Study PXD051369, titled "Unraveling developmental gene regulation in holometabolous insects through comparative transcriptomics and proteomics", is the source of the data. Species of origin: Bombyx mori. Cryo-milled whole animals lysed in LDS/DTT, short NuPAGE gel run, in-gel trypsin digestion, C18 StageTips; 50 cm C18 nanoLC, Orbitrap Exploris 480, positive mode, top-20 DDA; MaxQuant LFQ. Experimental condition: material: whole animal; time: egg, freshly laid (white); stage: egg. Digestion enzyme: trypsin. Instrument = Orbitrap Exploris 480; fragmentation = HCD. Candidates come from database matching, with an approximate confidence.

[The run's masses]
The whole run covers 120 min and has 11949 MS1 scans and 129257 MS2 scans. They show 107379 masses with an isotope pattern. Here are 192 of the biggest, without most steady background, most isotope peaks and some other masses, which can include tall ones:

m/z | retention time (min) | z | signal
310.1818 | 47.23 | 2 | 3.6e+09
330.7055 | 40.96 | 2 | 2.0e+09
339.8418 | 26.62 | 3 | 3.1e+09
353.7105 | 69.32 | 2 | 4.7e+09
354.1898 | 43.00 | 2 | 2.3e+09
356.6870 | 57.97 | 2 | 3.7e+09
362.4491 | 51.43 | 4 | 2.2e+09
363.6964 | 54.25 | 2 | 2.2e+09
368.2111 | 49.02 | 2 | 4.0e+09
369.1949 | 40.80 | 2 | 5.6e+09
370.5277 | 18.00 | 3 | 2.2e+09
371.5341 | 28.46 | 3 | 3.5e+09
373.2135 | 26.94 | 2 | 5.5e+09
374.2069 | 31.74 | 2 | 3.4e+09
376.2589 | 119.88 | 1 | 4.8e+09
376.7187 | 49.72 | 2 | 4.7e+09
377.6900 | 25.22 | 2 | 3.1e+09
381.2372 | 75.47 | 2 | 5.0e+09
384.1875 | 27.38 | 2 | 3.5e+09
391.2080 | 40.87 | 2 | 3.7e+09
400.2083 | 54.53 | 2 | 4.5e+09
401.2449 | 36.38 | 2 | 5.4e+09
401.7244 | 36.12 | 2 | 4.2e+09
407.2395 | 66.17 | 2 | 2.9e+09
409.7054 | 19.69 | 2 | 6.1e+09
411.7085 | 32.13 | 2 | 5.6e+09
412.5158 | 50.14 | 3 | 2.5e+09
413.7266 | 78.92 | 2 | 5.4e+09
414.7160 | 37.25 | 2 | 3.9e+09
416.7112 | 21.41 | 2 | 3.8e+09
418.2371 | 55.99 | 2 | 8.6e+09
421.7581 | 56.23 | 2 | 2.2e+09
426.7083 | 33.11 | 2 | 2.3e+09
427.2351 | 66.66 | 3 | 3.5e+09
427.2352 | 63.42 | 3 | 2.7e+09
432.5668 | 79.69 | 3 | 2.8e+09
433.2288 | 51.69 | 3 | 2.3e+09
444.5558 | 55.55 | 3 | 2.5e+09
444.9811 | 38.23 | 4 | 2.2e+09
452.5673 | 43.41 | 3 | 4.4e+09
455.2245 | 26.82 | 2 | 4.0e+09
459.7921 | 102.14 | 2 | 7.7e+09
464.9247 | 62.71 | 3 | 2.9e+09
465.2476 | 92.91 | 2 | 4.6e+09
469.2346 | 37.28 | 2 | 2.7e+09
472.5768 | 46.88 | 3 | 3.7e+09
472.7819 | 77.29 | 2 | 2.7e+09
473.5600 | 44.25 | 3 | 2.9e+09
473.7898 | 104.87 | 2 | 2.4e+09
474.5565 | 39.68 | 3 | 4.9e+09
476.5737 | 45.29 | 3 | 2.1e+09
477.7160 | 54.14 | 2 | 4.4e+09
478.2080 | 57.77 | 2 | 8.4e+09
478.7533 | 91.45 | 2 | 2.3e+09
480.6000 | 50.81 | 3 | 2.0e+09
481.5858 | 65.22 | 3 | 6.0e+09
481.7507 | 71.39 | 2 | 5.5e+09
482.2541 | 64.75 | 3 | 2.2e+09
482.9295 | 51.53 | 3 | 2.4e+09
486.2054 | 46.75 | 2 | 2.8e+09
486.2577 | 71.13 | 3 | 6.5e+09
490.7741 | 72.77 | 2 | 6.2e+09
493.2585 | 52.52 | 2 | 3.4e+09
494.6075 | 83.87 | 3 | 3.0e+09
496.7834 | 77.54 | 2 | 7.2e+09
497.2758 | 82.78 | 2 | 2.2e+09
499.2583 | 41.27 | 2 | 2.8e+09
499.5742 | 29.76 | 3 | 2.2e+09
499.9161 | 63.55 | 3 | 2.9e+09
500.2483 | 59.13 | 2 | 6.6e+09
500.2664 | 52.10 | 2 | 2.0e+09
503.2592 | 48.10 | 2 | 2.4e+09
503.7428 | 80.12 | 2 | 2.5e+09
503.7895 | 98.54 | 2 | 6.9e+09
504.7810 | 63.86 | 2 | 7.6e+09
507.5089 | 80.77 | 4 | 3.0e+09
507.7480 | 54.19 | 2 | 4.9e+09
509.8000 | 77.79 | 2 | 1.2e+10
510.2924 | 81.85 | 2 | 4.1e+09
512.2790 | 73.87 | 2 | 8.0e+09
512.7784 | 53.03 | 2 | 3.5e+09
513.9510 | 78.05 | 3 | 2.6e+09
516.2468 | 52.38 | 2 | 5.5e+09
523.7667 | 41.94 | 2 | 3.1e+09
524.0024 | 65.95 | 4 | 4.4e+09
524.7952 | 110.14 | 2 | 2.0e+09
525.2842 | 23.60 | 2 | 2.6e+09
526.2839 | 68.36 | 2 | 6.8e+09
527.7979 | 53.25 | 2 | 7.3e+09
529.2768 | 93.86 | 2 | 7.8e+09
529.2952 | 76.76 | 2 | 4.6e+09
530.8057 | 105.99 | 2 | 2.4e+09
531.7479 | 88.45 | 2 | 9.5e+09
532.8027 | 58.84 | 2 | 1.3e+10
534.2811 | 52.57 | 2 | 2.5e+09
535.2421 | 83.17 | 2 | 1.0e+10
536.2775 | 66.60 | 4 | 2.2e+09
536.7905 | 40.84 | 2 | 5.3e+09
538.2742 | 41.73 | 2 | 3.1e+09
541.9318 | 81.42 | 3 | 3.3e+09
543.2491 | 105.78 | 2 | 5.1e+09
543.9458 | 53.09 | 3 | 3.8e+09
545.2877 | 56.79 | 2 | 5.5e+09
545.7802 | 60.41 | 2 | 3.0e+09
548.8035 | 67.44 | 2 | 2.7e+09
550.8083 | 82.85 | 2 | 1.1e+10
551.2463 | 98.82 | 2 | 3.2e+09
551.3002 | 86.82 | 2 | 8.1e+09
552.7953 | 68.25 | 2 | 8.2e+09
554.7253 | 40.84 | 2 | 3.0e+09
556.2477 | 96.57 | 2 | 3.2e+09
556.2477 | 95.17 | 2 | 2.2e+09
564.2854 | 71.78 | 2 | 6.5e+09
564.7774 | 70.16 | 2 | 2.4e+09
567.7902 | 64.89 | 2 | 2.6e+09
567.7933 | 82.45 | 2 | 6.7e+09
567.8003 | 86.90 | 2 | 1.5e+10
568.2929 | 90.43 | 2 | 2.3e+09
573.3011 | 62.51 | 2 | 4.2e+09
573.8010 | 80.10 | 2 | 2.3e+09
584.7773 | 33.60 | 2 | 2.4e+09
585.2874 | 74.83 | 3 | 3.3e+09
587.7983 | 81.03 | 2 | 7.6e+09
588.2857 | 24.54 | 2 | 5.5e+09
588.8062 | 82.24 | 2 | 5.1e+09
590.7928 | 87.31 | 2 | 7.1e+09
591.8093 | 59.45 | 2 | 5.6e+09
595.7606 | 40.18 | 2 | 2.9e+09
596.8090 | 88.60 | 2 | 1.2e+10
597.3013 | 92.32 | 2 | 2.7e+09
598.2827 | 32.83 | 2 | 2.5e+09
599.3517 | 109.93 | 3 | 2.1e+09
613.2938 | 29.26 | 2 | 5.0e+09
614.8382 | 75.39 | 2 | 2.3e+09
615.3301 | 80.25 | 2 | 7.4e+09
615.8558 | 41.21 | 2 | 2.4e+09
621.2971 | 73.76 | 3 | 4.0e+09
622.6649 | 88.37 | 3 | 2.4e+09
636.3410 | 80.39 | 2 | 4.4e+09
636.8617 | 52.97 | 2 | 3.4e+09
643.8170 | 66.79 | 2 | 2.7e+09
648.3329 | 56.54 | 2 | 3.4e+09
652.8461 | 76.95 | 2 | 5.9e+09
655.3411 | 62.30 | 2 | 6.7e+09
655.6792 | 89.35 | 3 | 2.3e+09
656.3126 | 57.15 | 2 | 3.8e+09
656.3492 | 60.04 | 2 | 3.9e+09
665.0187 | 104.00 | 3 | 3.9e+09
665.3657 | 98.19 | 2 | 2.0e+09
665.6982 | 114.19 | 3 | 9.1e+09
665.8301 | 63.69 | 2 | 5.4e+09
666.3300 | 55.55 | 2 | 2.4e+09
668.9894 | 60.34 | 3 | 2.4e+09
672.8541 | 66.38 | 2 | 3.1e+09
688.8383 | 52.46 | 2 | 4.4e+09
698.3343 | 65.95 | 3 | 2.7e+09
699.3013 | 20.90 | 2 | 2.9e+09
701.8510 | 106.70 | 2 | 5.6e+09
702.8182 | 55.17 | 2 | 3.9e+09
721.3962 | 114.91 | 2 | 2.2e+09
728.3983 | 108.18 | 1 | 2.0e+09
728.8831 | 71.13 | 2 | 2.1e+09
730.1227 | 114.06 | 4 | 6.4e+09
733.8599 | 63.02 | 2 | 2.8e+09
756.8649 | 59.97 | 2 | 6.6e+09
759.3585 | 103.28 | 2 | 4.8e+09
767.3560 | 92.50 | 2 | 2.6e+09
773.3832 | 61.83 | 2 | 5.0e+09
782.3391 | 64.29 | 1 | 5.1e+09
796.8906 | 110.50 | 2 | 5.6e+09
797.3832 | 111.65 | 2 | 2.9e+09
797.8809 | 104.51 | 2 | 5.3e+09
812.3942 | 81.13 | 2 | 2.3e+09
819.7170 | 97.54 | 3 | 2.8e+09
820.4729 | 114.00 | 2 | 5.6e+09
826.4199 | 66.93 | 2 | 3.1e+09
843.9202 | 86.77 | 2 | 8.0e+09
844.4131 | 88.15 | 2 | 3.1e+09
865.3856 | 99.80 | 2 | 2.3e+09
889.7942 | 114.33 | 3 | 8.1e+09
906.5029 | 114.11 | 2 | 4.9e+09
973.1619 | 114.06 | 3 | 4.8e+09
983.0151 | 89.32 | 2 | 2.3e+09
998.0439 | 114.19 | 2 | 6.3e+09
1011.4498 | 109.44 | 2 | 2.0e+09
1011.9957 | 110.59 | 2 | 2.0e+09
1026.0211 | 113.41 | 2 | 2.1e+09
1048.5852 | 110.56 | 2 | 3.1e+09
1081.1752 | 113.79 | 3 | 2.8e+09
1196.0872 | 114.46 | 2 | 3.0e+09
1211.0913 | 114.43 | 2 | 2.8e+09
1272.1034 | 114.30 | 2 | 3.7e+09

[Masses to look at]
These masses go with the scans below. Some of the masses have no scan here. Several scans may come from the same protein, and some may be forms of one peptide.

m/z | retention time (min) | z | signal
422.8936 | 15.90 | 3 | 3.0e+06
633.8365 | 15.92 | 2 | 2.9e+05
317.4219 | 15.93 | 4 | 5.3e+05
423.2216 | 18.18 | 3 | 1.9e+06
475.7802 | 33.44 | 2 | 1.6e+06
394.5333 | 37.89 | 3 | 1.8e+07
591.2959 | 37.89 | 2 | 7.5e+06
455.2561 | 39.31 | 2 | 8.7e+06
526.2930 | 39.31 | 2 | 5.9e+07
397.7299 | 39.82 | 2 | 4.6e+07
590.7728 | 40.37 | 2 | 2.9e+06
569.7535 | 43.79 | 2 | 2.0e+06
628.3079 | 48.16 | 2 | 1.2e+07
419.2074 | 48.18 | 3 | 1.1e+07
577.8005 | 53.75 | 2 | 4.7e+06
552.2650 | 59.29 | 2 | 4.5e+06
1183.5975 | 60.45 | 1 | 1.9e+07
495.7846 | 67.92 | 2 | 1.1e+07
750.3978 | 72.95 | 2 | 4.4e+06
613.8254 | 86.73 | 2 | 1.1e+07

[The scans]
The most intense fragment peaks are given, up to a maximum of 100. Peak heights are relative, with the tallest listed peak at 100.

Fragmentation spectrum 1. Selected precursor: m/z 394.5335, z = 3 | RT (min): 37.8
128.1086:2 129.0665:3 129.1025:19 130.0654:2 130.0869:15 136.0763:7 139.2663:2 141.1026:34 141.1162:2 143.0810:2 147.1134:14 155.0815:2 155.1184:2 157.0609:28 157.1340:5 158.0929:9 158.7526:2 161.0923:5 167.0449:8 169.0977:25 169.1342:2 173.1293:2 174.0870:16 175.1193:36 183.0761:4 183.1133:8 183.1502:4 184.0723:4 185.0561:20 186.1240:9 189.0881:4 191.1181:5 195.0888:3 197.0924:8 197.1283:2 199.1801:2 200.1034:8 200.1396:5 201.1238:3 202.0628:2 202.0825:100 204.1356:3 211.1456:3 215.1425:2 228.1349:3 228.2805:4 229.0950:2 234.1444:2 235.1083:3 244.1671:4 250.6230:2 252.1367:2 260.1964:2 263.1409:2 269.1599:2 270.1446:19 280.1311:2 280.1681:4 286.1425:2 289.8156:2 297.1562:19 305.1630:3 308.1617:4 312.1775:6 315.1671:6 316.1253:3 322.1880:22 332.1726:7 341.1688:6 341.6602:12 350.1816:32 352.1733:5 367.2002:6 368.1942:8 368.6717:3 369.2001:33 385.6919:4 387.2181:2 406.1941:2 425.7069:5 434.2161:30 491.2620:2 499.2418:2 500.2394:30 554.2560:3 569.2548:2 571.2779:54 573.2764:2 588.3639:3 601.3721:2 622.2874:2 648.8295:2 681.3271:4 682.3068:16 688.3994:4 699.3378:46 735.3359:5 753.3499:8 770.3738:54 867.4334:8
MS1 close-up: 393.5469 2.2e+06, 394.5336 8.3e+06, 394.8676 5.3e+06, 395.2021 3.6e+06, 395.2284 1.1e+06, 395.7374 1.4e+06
Labelled peaks: y1 = 175.1193, y2 = 312.1775, y3 = 369.2001, y4 = 500.2394, y4^2+ = 250.6230, y5 = 571.2779, y5^2+ = 286.1425, y6 = 699.3378, y7 = 770.3738, y7^2+ = 385.6919, y8 = 867.4334, y8^2+ = 434.2161, y8^3+ = 289.8156, b2 = 202.0825, b3 = 315.1671, y1-17 = 158.0929, y3-17 = 352.1733, y5-17 = 554.2560, y6-17 = 682.3068, y6-17^2+ = 341.6602, y7-17 = 753.3499, y8-17^2+ = 425.7069, b2-18 = 184.0723, b2-17 = 185.0561, b3-18 = 297.1562, a2 = 174.0870, int(PA-28) = 141.1026, int(PA) = 169.0977, int(LP-28) = 183.1502, int(GH) = 195.0888, int(AQ) = 200.1034, int(NL-28) = 200.1396, int(LP) = 211.1456, int(NL) = 228.1349, int(PAQA) = 368.1942
Suggested sequence: SNLPAQAMGHR 0.99
From: Large ribosomal subunit protein eL33 (RpL35A, Q5UAQ3)

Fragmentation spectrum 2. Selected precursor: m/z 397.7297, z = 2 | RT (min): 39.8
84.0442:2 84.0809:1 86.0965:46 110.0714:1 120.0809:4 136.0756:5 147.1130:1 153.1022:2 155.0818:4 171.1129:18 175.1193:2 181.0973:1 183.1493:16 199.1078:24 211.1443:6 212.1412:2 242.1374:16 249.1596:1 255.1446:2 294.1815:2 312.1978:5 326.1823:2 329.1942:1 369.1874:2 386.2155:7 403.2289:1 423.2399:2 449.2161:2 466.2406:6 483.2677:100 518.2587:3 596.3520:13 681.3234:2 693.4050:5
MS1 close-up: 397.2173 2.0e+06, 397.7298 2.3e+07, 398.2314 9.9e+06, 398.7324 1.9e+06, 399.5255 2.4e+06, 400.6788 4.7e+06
Labelled peaks: y1 = 175.1193, y3 = 329.1942, y4 = 386.2155, y5 = 483.2677, y5^2+ = 242.1374, y6 = 596.3520, y7 = 693.4050, b2 = 199.1078, y2-17 = 255.1446, y4-17 = 369.1874, y5-17 = 466.2406, b2-18 = 181.0973, b3-18 = 294.1815, a2 = 171.1129, int(PG) = 155.0818, int(PI-28) = 183.1493, int(PI) = 211.1443, imm. L/I = 86.0965
Suggested sequence: TPIPGGPR 0.99
From: Large ribosomal subunit protein eL33 (RpL35A, Q5UAQ3)

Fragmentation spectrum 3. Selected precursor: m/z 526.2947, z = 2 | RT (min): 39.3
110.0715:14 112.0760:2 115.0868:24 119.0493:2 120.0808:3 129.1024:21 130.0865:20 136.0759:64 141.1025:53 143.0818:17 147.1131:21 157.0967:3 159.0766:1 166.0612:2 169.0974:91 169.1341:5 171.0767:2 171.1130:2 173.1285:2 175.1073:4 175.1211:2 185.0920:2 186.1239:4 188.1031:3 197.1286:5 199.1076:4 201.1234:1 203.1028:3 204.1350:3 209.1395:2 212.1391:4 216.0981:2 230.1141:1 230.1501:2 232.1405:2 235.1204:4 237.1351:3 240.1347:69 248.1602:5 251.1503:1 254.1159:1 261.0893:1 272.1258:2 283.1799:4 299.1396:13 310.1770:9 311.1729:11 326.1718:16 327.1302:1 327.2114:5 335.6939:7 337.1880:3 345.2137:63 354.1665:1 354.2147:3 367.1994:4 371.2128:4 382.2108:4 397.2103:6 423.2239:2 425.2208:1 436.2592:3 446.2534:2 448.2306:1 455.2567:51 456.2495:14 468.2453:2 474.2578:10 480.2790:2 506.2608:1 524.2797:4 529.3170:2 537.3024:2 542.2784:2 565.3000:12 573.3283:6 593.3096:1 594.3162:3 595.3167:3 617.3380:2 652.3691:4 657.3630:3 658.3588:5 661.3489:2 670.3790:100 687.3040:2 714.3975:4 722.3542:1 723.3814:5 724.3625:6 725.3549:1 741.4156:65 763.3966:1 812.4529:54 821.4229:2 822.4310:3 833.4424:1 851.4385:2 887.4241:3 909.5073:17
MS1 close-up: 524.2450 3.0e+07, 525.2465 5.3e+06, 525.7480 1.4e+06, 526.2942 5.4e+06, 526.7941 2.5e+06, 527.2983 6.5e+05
Labelled peaks: y1 = 147.1131, y2 = 248.1602, y3 = 345.2137, y4 = 474.2578, y5 = 573.3283, y6 = 670.3790, y6^2+ = 335.6939, y7 = 741.4156, y7^2+ = 371.2128, y8 = 812.4529, y9 = 909.5073, y9^2+ = 455.2567, b2 = 143.0818, b3 = 240.1347, b4 = 311.1729, b5 = 382.2108, y1-18 = 129.1024, y1-17 = 130.0865, y2-18 = 230.1501, y4-18 = 456.2495, y6-18 = 652.3691, y9-18^2+ = 446.2534, a2 = 115.0868, a3 = 212.1391, a5 = 354.2147, int(AP-28) = 141.1025, int(AP) = 169.0974, int(PV-28) = 169.1341, int(PT-28) = 171.1130, int(PV) = 197.1286, int(PT) = 199.1076, int(PVE) = 326.1718, int(PAAP) = 337.1880, int(APVE) = 397.2103, int(PVEP) = 423.2239, int(PAAPV) = 436.2592, int(PAAPVE) = 565.3000
Suggested sequence: AAPAAPVEPTK 0.99
From: Large ribosomal subunit protein eL33 (RpL35A, Q5UAQ3)

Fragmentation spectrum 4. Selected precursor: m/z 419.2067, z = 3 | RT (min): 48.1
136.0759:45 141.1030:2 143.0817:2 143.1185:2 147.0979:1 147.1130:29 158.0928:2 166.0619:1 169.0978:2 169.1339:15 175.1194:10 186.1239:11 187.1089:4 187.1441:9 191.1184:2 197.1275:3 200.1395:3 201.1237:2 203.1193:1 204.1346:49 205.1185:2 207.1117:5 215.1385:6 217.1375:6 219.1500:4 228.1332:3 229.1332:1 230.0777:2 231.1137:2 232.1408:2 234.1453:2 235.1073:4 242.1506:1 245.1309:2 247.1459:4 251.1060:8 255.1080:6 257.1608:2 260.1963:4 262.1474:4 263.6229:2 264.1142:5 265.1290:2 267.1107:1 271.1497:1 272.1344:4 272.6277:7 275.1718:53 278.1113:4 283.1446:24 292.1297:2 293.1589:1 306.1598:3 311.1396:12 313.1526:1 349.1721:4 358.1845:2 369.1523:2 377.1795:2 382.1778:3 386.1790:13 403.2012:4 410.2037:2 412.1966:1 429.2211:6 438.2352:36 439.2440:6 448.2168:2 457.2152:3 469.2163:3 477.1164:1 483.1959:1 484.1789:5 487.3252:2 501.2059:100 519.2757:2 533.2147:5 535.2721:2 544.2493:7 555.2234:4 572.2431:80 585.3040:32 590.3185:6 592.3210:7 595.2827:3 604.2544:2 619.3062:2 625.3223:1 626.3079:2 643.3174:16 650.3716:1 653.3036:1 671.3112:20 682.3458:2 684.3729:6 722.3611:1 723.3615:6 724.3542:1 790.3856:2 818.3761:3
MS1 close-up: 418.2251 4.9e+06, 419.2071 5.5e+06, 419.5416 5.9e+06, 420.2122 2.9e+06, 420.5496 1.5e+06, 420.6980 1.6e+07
Labelled peaks: y1 = 147.1130, y2 = 204.1346, y3 = 275.1718, y4 = 438.2352, y5 = 585.3040, y5^2+ = 293.1589, y6 = 684.3729, b2 = 272.1344, b3 = 386.1790, b4 = 501.2059, b4^2+ = 251.1060, b5 = 572.2431, b6 = 671.3112, b7 = 818.3761, y2-18 = 186.1239, y2-17 = 187.1089, y3-18 = 257.1608, b2-17 = 255.1080, b3-17 = 369.1523, b4-18 = 483.1959, b4-17 = 484.1789, b5-17^2+ = 278.1113, b6-18 = 653.3036, a3 = 358.1845, a5 = 544.2493, a6 = 643.3174, a7 = 790.3856, int(YA-28) = 207.1117, int(VF-28) = 219.1500, int(ND) = 230.0777, int(YA) = 235.1073, int(VF) = 247.1459, int(RN) = 271.1497, int(FY-28) = 283.1446, int(YAG) = 292.1297, int(FY) = 311.1396, int(FYA) = 382.1778, int(RNDA) = 457.2152, imm. Y = 136.0759
Suggested sequence: DRNDAVFYAGK 0.99
From: Large ribosomal subunit protein eL33 (RpL35A, Q5UAQ3)

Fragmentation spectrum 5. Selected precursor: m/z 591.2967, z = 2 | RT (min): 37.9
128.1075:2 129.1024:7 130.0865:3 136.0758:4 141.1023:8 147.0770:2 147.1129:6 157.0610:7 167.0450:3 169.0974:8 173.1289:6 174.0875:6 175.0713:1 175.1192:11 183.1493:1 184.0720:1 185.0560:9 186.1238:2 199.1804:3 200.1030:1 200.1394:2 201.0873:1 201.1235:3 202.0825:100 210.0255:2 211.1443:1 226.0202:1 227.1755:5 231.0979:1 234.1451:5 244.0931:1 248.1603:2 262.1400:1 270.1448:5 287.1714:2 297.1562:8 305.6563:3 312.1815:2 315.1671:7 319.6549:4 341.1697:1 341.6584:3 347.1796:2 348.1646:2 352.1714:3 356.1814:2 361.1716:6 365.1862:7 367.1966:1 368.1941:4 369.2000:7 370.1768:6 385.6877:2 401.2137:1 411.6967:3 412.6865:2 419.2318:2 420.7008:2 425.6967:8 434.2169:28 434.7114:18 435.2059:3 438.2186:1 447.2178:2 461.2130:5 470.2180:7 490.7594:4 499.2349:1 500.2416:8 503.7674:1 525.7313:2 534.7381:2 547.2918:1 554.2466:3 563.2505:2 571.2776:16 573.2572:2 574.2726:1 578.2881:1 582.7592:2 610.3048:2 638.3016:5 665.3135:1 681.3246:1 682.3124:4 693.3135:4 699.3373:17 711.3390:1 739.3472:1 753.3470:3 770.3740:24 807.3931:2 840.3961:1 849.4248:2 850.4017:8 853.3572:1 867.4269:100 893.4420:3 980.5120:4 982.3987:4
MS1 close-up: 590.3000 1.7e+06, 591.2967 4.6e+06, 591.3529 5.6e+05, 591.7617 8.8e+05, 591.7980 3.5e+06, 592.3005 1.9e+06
The same neutral mass as scan 1, in a different charge state and at about the same time. Shared peaks include that scan's y3, y4, y5, y6, y7, y7^2+, y8 and y8^2+.
Labelled peaks: y1 = 175.1192, y2 = 312.1815, y3 = 369.2000, y4 = 500.2416, y5 = 571.2776, y6 = 699.3373, y7 = 770.3740, y7^2+ = 385.6877, y8 = 867.4269, y8^2+ = 434.2169, y9 = 980.5120, y9^2+ = 490.7594, b2 = 202.0825, b3 = 315.1671, y3-17 = 352.1714, y5-17 = 554.2466, y6-17 = 682.3124, y6-17^2+ = 341.6584, y7-17 = 753.3470, y8-17 = 850.4017, b2-18 = 184.0720, b2-17 = 185.0560, b3-18 = 297.1562, a2 = 174.0875, a3 = 287.1714, int(PA-28) = 141.1023, int(PA) = 169.0974, int(LP-28) = 183.1493, int(AQ) = 200.1030, int(LP) = 211.1443, int(PAQA) = 368.1941, int(PAQAM) = 499.2349
Suggested sequence: SNLPAQAMGHR 0.99
From: Large ribosomal subunit protein eL33 (RpL35A, Q5UAQ3)

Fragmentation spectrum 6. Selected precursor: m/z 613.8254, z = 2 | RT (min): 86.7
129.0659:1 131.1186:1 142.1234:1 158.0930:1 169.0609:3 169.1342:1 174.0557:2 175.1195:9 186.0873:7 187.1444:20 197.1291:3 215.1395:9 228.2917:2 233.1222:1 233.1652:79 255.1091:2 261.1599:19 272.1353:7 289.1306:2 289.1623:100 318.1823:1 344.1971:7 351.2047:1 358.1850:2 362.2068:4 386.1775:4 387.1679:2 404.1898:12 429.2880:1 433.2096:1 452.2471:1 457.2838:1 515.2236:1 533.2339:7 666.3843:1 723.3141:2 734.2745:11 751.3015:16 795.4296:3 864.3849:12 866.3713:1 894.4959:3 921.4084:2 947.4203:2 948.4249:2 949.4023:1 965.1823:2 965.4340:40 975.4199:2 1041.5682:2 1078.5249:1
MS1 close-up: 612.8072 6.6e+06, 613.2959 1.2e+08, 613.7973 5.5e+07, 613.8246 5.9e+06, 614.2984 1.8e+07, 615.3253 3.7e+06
Labelled peaks: y3 = 351.2047, y4 = 452.2471, y6 = 666.3843, y7 = 795.4296, y8 = 894.4959, y9 = 1041.5682, b2 = 186.0873, b2-17 = 169.0609, a2 = 158.0930
Suggested sequence: GQFVETLTGFK 0.90
From: Phosphoglucomutase-2 (A0A8R2AMJ2)

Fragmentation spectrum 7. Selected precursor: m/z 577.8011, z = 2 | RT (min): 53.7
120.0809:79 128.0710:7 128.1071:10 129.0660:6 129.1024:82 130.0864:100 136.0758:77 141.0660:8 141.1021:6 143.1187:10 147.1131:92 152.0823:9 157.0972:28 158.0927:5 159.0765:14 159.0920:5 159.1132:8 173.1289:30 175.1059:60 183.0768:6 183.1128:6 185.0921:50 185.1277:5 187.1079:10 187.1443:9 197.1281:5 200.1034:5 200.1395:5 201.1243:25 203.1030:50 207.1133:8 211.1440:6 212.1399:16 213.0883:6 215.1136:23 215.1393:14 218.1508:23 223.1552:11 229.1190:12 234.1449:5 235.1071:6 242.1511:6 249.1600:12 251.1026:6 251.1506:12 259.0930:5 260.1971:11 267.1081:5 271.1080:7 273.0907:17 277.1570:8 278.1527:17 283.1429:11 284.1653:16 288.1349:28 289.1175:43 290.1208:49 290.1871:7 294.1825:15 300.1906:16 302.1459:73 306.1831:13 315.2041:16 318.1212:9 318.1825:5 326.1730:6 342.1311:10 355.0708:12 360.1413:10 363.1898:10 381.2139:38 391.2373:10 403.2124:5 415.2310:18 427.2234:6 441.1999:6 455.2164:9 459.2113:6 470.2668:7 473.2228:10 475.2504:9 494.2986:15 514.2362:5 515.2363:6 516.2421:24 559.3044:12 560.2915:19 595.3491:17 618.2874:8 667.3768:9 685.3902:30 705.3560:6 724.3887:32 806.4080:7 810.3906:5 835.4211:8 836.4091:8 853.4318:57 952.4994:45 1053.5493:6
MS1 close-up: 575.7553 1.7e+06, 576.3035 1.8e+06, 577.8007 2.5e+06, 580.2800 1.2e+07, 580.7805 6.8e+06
Labelled peaks: y1 = 147.1131, y2 = 218.1508, y3 = 381.2139, y4 = 494.2986, y5 = 595.3491, y6 = 724.3887, y7 = 853.4318, y7^2+ = 427.2234, y8 = 952.4994, y9 = 1053.5493, b2 = 203.1030, y1-18 = 129.1024, y1-17 = 130.0864, y2-18 = 200.1395, y2-17 = 201.1243, y7-18 = 835.4211, y7-17 = 836.4091, b2-18 = 185.0921, a2 = 175.1059, int(EET-18) = 342.1311, int(EET) = 360.1413, int(TVEE) = 459.2113, int(EETL) = 473.2228, imm. Y = 136.0758
Suggested sequence: TTVEETLYAK 0.99
From: DNA repair protein XRCC4 (101740898, A0A8R2C5A1)

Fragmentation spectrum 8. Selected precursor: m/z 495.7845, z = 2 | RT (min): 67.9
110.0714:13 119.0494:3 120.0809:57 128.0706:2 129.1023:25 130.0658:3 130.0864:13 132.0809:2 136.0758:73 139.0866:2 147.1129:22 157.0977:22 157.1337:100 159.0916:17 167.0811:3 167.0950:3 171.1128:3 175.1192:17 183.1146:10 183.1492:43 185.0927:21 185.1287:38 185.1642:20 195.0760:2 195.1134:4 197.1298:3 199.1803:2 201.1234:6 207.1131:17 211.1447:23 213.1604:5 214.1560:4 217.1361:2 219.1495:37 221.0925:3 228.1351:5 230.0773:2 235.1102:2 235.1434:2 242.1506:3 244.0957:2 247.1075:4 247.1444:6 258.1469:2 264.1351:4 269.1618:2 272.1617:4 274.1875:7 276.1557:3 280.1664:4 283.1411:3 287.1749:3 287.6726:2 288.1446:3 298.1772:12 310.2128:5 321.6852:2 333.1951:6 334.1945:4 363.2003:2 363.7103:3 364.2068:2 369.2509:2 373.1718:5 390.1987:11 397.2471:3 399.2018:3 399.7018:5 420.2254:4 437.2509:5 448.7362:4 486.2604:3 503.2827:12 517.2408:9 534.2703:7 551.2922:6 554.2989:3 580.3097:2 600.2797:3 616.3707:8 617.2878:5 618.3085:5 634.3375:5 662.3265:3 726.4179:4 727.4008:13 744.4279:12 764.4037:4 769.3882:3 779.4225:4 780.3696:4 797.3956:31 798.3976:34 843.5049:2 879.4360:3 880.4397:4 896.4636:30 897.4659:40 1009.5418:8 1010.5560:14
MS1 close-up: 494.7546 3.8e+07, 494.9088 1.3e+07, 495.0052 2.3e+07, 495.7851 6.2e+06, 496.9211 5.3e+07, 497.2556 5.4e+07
Labelled peaks: y1 = 147.1129, y2 = 276.1557, y3 = 390.1987, y4 = 503.2827, y5 = 616.3707, y6 = 744.4279, b2 = 247.1444, y1-18 = 129.1023, y1-17 = 130.0864, y2-18 = 258.1469, y3-17 = 373.1718, y4-17 = 486.2604, y6-18 = 726.4179, y6-17 = 727.4008, y6-18^2+ = 363.7103, y6-17^2+ = 364.2068, a2 = 219.1495, imm. F = 120.0809
Suggested sequence: FVQILNEK 0.99
From: DNA repair protein XRCC4 (101740898, A0A8R2C5A1)

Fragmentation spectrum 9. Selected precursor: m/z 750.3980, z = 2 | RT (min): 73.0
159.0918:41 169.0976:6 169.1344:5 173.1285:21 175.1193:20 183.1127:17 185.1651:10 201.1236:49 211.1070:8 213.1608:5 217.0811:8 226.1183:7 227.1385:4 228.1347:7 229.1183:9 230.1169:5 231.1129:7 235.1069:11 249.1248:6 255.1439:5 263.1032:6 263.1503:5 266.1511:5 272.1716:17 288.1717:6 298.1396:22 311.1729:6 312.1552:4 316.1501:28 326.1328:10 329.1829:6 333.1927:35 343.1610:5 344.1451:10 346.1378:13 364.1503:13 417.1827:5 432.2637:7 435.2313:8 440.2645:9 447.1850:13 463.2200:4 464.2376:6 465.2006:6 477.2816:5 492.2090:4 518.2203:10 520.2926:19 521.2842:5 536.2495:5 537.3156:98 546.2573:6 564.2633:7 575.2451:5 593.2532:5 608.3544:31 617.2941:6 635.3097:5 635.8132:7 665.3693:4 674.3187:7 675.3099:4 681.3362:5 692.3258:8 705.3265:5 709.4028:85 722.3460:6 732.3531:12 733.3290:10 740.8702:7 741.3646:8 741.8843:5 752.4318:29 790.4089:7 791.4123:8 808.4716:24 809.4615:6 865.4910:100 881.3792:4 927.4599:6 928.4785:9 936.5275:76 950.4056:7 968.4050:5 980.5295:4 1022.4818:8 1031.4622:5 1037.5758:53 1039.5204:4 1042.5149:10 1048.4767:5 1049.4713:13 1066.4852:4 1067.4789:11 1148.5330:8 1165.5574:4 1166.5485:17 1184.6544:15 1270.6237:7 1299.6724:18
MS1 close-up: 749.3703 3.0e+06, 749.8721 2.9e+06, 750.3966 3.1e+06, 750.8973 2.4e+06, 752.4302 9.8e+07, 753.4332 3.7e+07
Labelled peaks: y1 = 175.1193, y2 = 272.1716, y4 = 440.2645, y5 = 537.3156, y6 = 608.3544, y7 = 709.4028, y8 = 808.4716, y9 = 865.4910, y10 = 936.5275, y11 = 1037.5758, y12 = 1184.6544, y13 = 1299.6724, b2 = 201.1236, b3 = 316.1501, b4 = 463.2200, b5 = 564.2633, b6 = 635.3097, b7 = 692.3258, y2-17 = 255.1439, y5-17 = 520.2926, b2-18 = 183.1127, b3-18 = 298.1396, b5-18 = 546.2573, b6-18 = 617.2941, b7-18 = 674.3187, b11-18 = 1042.5149, a2 = 173.1285, precursor-17^2+ = 741.8843, int(AP) = 169.0976, int(TD) = 217.0811, int(AGV) = 228.1347, int(FT-18) = 231.1129, int(DF-28) = 235.1069, int(FT) = 249.1248, int(DF) = 263.1032, int(APP) = 266.1511, int(TAGV) = 329.1829, int(TDF-18) = 346.1378, int(TDF) = 364.1503, int(TDFT) = 465.2006
Suggested sequence: VTDFTAGVTAPPAPR 0.99
From: Phosphoglucomutase-2 (A0A8R2AMJ2)
Apparently also in the isolation window: EVDINHGDSVVWK, charge 2, m/z 749.37; its peaks: b2 = 229.1183, y2 = 333.1927, b3 = 344.1451, y3 = 432.2637, y7 = 790.4089, b10 = 1066.4852, b11 = 1165.5574

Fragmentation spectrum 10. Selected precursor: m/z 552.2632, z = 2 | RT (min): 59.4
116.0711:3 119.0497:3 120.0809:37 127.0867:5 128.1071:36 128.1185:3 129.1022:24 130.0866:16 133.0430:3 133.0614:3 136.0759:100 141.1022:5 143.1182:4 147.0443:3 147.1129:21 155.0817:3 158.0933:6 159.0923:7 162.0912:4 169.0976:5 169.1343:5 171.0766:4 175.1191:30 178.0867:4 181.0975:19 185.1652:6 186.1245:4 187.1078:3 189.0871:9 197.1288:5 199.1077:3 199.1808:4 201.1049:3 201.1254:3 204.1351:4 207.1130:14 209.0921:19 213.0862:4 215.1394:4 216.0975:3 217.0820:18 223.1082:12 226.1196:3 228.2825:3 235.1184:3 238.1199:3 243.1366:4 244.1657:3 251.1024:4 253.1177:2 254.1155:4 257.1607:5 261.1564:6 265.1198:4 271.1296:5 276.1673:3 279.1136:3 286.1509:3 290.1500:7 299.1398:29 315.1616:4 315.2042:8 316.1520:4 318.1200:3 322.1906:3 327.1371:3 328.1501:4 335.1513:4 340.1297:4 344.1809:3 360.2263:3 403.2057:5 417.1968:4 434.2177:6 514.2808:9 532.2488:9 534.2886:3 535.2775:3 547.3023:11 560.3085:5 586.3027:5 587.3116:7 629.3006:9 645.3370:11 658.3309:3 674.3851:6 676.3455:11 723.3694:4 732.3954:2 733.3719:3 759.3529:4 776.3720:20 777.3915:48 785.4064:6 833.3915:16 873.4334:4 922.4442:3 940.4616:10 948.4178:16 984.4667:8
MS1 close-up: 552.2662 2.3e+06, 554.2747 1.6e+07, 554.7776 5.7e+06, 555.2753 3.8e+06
Labelled peaks: y1 = 175.1191, y2 = 335.1513, y3 = 434.2177, y4 = 547.3023, y5 = 676.3455, y6 = 777.3915, y7 = 940.4616, b2 = 327.1371, y1-17 = 158.0933, y2-17 = 318.1200, y3-17 = 417.1968, y5-18 = 658.3309, y7-18 = 922.4442, a2 = 299.1398, int(TEL) = 344.1809, imm. C(cam) = 133.0430, imm. Y = 136.0759
Suggested sequence: YYTELVC[+57.0215]R 0.99
From: Phosphoglucomutase-2 (A0A8R2AMJ2)

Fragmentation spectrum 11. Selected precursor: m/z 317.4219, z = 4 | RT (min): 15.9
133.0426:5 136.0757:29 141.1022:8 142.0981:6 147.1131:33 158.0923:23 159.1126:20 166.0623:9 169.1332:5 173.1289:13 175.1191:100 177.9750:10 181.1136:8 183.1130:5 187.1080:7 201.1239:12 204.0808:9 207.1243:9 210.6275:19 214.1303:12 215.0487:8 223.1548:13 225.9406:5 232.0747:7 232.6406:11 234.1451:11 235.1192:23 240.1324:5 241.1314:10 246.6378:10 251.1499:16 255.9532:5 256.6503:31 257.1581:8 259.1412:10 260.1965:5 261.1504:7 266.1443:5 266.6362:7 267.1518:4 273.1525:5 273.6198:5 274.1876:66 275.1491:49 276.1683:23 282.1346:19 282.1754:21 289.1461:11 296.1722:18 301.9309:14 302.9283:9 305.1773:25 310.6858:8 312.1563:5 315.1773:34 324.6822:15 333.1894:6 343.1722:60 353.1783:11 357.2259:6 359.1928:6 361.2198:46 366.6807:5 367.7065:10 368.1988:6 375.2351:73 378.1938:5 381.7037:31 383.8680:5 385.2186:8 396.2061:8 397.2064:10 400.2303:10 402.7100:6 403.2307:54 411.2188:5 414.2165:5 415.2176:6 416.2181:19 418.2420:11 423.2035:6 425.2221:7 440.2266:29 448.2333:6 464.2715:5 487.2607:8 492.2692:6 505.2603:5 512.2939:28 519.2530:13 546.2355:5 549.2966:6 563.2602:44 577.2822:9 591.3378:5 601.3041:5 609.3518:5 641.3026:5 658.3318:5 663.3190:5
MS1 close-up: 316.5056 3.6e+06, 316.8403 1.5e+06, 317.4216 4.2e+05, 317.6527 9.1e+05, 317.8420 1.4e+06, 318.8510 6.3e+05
Labelled peaks: y1 = 175.1191, y2 = 274.1876, y3 = 361.2198, y3^2+ = 181.1136, y4 = 418.2420, b2 = 201.1239, b3 = 357.2259, b5 = 591.3378, b5^2+ = 296.1722, b6^2+ = 324.6822, b7^2+ = 381.7037, b8^2+ = 425.2221, y1-17 = 158.0923, y2-17 = 257.1581, y4-18 = 400.2303, y5-18 = 487.2607, y6-18 = 601.3041, y7-18 = 658.3318, b2-18 = 183.1130, b8-18^2+ = 416.2181, a2 = 173.1289, int(TRPH) = 492.2692
Suggested sequence: VTRPHGNSGSVR 0.99
From: Large ribosomal subunit protein eL33 (RpL35A, Q5UAQ3)
Apparently also in the isolation window: RGEPHVTR, charge 3, m/z 317.84; its peaks: b2 = 214.1303, y2 = 276.1683, b3 = 343.1722, y3 = 375.2351, b4 = 440.2266, y4 = 512.2939, b5 = 577.2822, y5 = 609.3518

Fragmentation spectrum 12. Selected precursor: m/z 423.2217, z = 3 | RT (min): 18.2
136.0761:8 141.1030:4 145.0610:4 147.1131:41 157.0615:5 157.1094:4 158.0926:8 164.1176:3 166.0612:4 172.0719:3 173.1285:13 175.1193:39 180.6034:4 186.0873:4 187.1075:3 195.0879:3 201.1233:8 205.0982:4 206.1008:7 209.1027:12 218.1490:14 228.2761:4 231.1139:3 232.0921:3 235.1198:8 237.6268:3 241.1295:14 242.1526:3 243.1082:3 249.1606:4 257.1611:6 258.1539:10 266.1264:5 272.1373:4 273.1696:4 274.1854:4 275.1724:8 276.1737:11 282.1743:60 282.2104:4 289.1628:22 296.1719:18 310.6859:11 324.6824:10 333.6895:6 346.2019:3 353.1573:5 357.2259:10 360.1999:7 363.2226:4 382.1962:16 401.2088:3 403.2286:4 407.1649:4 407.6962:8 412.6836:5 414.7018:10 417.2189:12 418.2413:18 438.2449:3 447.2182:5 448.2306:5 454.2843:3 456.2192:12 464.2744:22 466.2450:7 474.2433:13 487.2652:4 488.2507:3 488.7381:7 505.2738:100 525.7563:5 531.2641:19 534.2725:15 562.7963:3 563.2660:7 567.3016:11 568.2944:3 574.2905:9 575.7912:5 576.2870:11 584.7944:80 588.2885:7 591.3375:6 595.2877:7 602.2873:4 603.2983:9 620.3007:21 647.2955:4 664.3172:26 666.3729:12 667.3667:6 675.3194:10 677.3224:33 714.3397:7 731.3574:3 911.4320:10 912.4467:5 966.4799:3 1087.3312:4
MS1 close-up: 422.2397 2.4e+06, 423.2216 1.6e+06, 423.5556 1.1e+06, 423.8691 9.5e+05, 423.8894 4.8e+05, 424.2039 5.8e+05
Relative to scan 11, the neutral mass is about 0.98 Da heavier. Recurring here: that scan's b2, b3, b5, b5^2+, b6^2+, y1, y2 and y4. Moved by the same mass, divided by the ion's charge: that scan's b7^2+ to 382.1962.
Labelled peaks: y1 = 175.1193, y2 = 274.1854, y4 = 418.2413, y5 = 505.2738, y6 = 620.3007, y7 = 677.3224, y8^2+ = 407.6962, y9 = 911.4320, y9^2+ = 456.2192, y10^2+ = 534.2725, y11^2+ = 584.7944, b2 = 201.1233, b3 = 357.2259, b5 = 591.3375, b5^2+ = 296.1719, b6^2+ = 324.6824, b7^2+ = 382.1962, y1-18 = 157.1094, y1-17 = 158.0926, y2-17 = 257.1611, y5-18 = 487.2652, y5-17 = 488.2507, y6-18 = 602.2873, y9-18^2+ = 447.2182, y10-17^2+ = 525.7563, y11-18^2+ = 575.7912, y11-17^2+ = 576.2870, b10-18^2+ = 488.7381, a2 = 173.1285, precursor-18^3+ = 417.2189, int(SG) = 145.0610, int(SV) = 187.1075, int(HG) = 195.0879, int(SGS) = 232.0921, int(PH) = 235.1198, int(TR) = 258.1539, int(PHGN[+0.9840]) = 407.1649
Suggested sequence: VTRPHGN[+0.9840]SGSVR 0.99
From: Large ribosomal subunit protein eL33 (RpL35A, Q5UAQ3)

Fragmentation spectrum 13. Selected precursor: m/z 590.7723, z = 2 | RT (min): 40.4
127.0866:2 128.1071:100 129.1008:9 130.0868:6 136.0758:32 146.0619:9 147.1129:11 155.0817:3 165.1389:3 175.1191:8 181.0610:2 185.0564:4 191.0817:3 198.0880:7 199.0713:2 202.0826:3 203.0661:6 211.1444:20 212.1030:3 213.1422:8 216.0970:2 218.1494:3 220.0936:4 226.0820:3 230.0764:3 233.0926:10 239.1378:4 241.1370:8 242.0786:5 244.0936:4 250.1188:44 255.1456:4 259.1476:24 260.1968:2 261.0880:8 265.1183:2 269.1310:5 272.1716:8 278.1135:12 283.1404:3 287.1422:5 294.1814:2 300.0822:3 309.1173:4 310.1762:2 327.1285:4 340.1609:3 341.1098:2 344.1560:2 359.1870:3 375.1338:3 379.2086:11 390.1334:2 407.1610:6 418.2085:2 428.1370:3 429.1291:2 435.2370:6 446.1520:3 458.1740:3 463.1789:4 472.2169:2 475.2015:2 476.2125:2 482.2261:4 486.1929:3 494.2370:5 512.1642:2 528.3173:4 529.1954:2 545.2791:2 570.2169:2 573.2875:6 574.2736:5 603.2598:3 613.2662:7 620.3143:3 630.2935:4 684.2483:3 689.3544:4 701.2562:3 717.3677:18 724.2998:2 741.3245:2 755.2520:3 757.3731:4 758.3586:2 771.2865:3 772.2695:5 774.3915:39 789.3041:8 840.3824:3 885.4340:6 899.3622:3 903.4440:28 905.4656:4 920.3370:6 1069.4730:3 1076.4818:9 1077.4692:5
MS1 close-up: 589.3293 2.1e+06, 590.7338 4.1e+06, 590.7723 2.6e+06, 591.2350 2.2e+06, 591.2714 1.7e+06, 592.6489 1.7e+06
Labelled peaks: y1 = 175.1191, y2 = 272.1716, y3 = 435.2370, y5 = 620.3143, y6 = 717.3677, y6^2+ = 359.1870, y7 = 774.3915, b2 = 278.1135, b3 = 407.1610, y2-17 = 255.1456, y3-17 = 418.2085, y4-18 = 545.2791, b2-17 = 261.0880, b3-17 = 390.1334, a2 = 250.1188, int(GPG) = 212.1030, int(PGQ) = 283.1404, int(GPGQ) = 340.1609, imm. Y = 136.0758
Suggested sequence: NYEGPGQYPR 0.99
From: Phosphoglucomutase-2 (A0A8R2AMJ2)

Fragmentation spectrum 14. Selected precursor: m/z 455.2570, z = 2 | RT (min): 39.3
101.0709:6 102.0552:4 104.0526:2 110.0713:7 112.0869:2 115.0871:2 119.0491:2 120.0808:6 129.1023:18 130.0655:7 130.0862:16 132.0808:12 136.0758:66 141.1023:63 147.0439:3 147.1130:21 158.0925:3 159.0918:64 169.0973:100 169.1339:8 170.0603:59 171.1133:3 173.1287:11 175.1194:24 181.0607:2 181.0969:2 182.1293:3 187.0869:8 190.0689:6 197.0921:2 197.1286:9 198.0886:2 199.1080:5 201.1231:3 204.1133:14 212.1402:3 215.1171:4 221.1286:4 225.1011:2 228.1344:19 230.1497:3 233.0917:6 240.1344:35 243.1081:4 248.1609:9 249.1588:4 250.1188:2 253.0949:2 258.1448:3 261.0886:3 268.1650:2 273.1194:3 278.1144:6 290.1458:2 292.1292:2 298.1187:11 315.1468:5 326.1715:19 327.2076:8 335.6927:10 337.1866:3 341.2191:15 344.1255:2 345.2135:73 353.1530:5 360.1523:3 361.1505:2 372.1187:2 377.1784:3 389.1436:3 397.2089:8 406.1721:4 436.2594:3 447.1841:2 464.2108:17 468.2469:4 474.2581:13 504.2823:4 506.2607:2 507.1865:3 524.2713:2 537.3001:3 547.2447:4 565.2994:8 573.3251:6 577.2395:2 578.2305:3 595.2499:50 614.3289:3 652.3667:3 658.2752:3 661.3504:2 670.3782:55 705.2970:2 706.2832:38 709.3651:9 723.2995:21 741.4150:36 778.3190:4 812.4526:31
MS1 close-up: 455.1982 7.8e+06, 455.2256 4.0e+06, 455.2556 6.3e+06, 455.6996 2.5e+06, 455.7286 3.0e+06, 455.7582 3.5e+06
Compared with scan 3, the neutral mass is about 142.08 Da lighter. The two peak together, so the shorter may have broken off the longer in the ion source. Shared peaks include scan 3's y2, y3, y4, y5, y6, y6^2+, y7 and y8. Moved by the same mass: scan 3's b4 to 169.0973 (b2 here), b5 to 240.1344 (b3 here).
Labelled peaks: y1 = 147.1130, y2 = 248.1609, y3 = 345.2135, y4 = 474.2581, y5 = 573.3251, y6 = 670.3782, y6^2+ = 335.6927, y7 = 741.4150, y8 = 812.4526, b2 = 169.0973, b3 = 240.1344, b4 = 337.1866, b5 = 436.2594, b6 = 565.2994, y1-18 = 129.1023, y1-17 = 130.0862, y2-18 = 230.1497, y6-18 = 652.3667, a2 = 141.1023, a3 = 212.1402, a6 = 537.3001, int(PV-28) = 169.1339, int(PT-28) = 171.1133, int(PT-18) = 181.0969, int(PV) = 197.1286, int(PT) = 199.1080, int(APV) = 268.1650, int(PVE) = 326.1715, int(APVE) = 397.2089, int(PVEPT) = 524.2713, imm. E = 102.0552
Suggested sequence: PAAPVEPTK 0.99
From: Large ribosomal subunit protein eL33 (RpL35A, Q5UAQ3)

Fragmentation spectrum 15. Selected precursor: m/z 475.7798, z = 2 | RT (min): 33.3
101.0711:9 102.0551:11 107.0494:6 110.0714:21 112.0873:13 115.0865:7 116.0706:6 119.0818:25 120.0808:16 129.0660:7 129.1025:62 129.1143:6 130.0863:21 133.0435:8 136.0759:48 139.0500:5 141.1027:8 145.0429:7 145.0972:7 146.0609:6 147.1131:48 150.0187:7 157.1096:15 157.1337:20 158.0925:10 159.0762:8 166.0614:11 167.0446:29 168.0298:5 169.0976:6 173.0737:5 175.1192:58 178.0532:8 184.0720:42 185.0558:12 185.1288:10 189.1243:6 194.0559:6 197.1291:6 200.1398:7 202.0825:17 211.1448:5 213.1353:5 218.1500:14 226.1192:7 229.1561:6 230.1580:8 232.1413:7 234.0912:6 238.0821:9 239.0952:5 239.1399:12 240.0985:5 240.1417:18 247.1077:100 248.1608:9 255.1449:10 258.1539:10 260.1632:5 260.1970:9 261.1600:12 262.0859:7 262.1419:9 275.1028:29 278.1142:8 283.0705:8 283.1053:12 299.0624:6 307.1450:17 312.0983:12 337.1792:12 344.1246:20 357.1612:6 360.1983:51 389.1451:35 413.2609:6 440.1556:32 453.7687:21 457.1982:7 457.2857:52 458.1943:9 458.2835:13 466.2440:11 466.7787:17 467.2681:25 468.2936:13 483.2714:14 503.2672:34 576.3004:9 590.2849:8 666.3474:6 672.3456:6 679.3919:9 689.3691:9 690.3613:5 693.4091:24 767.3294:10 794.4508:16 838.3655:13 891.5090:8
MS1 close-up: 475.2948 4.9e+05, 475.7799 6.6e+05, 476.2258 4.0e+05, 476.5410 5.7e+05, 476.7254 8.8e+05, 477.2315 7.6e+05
Against scan 2, this peptide measures about 156.10 Da heavier. Shared peaks include that scan's y1, y5 and y7.
Labelled peaks: y1 = 175.1192, y5 = 483.2714, y7 = 693.4091, y8 = 794.4508, b2 = 258.1539, b4 = 468.2936, b7 = 679.3919, y1-18 = 157.1096, y1-17 = 158.0925, y2-17 = 255.1449, y5-17 = 466.2440, b2-18 = 240.1417, a1 = 129.1143, a2 = 230.1580, precursor-18^2+ = 466.7787, precursor-17^2+ = 467.2681, imm. R-17 = 112.0873
Suggested sequence: RTPIPGGPR 0.98
From: Large ribosomal subunit protein eL33 (RpL35A, Q5UAQ3)

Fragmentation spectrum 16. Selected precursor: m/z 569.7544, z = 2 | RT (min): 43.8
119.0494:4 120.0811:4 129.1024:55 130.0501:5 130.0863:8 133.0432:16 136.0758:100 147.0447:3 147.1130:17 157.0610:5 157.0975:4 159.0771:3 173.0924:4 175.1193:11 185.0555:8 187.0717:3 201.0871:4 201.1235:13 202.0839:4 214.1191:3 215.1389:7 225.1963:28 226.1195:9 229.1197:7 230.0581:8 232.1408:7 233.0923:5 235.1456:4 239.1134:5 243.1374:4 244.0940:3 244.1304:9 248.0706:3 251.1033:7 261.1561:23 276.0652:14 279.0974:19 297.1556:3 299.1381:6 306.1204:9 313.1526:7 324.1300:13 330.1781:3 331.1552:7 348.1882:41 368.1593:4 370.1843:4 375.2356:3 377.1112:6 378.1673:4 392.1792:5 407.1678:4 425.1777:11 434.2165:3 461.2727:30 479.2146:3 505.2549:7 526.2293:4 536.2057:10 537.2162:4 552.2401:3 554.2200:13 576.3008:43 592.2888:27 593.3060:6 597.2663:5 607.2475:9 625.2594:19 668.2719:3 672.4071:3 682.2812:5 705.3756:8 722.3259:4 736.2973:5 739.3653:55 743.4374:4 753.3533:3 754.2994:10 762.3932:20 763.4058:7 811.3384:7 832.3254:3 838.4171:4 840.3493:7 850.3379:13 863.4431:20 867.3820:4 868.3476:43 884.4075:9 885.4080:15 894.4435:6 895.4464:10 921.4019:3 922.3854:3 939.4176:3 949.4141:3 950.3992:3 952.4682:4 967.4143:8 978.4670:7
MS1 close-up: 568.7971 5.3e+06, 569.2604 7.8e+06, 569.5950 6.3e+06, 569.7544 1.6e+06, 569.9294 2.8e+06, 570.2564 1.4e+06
Labelled peaks: y1 = 175.1193, y3 = 434.2165, y4 = 505.2549, y5 = 592.2888, y6 = 705.3756, y7 = 762.3932, y8 = 863.4431, y9 = 978.4670, b2 = 276.0652, b3 = 377.1112, a1 = 133.0432, a2 = 248.0706
Suggested sequence: C[+57.0215]DTGLSAC[+57.0215]VR 0.90
From: Phosphoglucomutase-2 (A0A8R2AMJ2)
Apparently also in the isolation window: GEHTEAEGGVYDISNK, charge 3, m/z 569.26; its peaks: y1 = 147.1130, b2 = 187.0717, y2 = 261.1561, b3 = 324.1300, y3 = 348.1882, b4 = 425.1777, y4 = 461.2727, b5 = 554.2200, y5 = 576.3008, b6 = 625.2594, y6 = 739.3653, b7 = 754.2994, b9 = 868.3476, y9 = 952.4682, b10 = 967.4143

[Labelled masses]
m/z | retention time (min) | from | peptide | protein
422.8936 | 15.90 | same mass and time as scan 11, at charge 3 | VTRPHGNSGSVR | RpL35A
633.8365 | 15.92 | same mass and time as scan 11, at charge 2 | VTRPHGNSGSVR | RpL35A
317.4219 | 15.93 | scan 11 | VTRPHGNSGSVR | RpL35A
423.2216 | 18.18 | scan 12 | VTRPHGN[+0.9840]SGSVR | RpL35A
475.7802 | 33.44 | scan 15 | RTPIPGGPR | RpL35A
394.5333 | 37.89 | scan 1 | SNLPAQAMGHR | RpL35A
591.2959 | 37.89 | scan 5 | SNLPAQAMGHR | RpL35A
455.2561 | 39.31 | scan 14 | PAAPVEPTK | RpL35A
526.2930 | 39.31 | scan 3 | AAPAAPVEPTK | RpL35A
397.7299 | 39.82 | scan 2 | TPIPGGPR | RpL35A
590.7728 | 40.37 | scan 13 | NYEGPGQYPR | Phosphoglucomutase-2 (A0A8R2AMJ2)
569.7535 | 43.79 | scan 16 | C[+57.0215]DTGLSAC[+57.0215]VR | Phosphoglucomutase-2 (A0A8R2AMJ2)
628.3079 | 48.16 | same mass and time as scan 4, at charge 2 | DRNDAVFYAGK | RpL35A
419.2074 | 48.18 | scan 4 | DRNDAVFYAGK | RpL35A
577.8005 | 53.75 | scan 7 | TTVEETLYAK | DNA repair protein XRCC4 (A0A8R2C5A1)
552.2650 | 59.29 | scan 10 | YYTELVC[+57.0215]R | Phosphoglucomutase-2 (A0A8R2AMJ2)
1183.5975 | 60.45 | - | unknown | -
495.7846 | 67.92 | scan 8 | FVQILNEK | DNA repair protein XRCC4 (A0A8R2C5A1)
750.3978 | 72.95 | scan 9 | VTDFTAGVTAPPAPR | Phosphoglucomutase-2 (A0A8R2AMJ2)
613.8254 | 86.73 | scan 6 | GQFVETLTGFK | Phosphoglucomutase-2 (A0A8R2AMJ2)

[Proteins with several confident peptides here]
- Scans 1, 2, 3, 4, 5, 11, 12, 14 and 15: 7 peptides of Large ribosomal subunit protein eL33 (RpL35A, Q5UAQ3). These scans cover residues 27-37, 80-90, 101-109, 122-133 and 138-148 of its 158 residues.
- Scans 6, 9, 10, 13 and 16: 5 peptides of Phosphoglucomutase-2 (A0A8R2AMJ2). These scans cover residues 384-394, 490-499, 509-523, 549-558 and 568-575 of its 610 residues.
- Scans 7 and 8: 2 peptides of DNA repair protein XRCC4 (101740898, A0A8R2C5A1). These scans cover residues 170-187 of its 212 residues.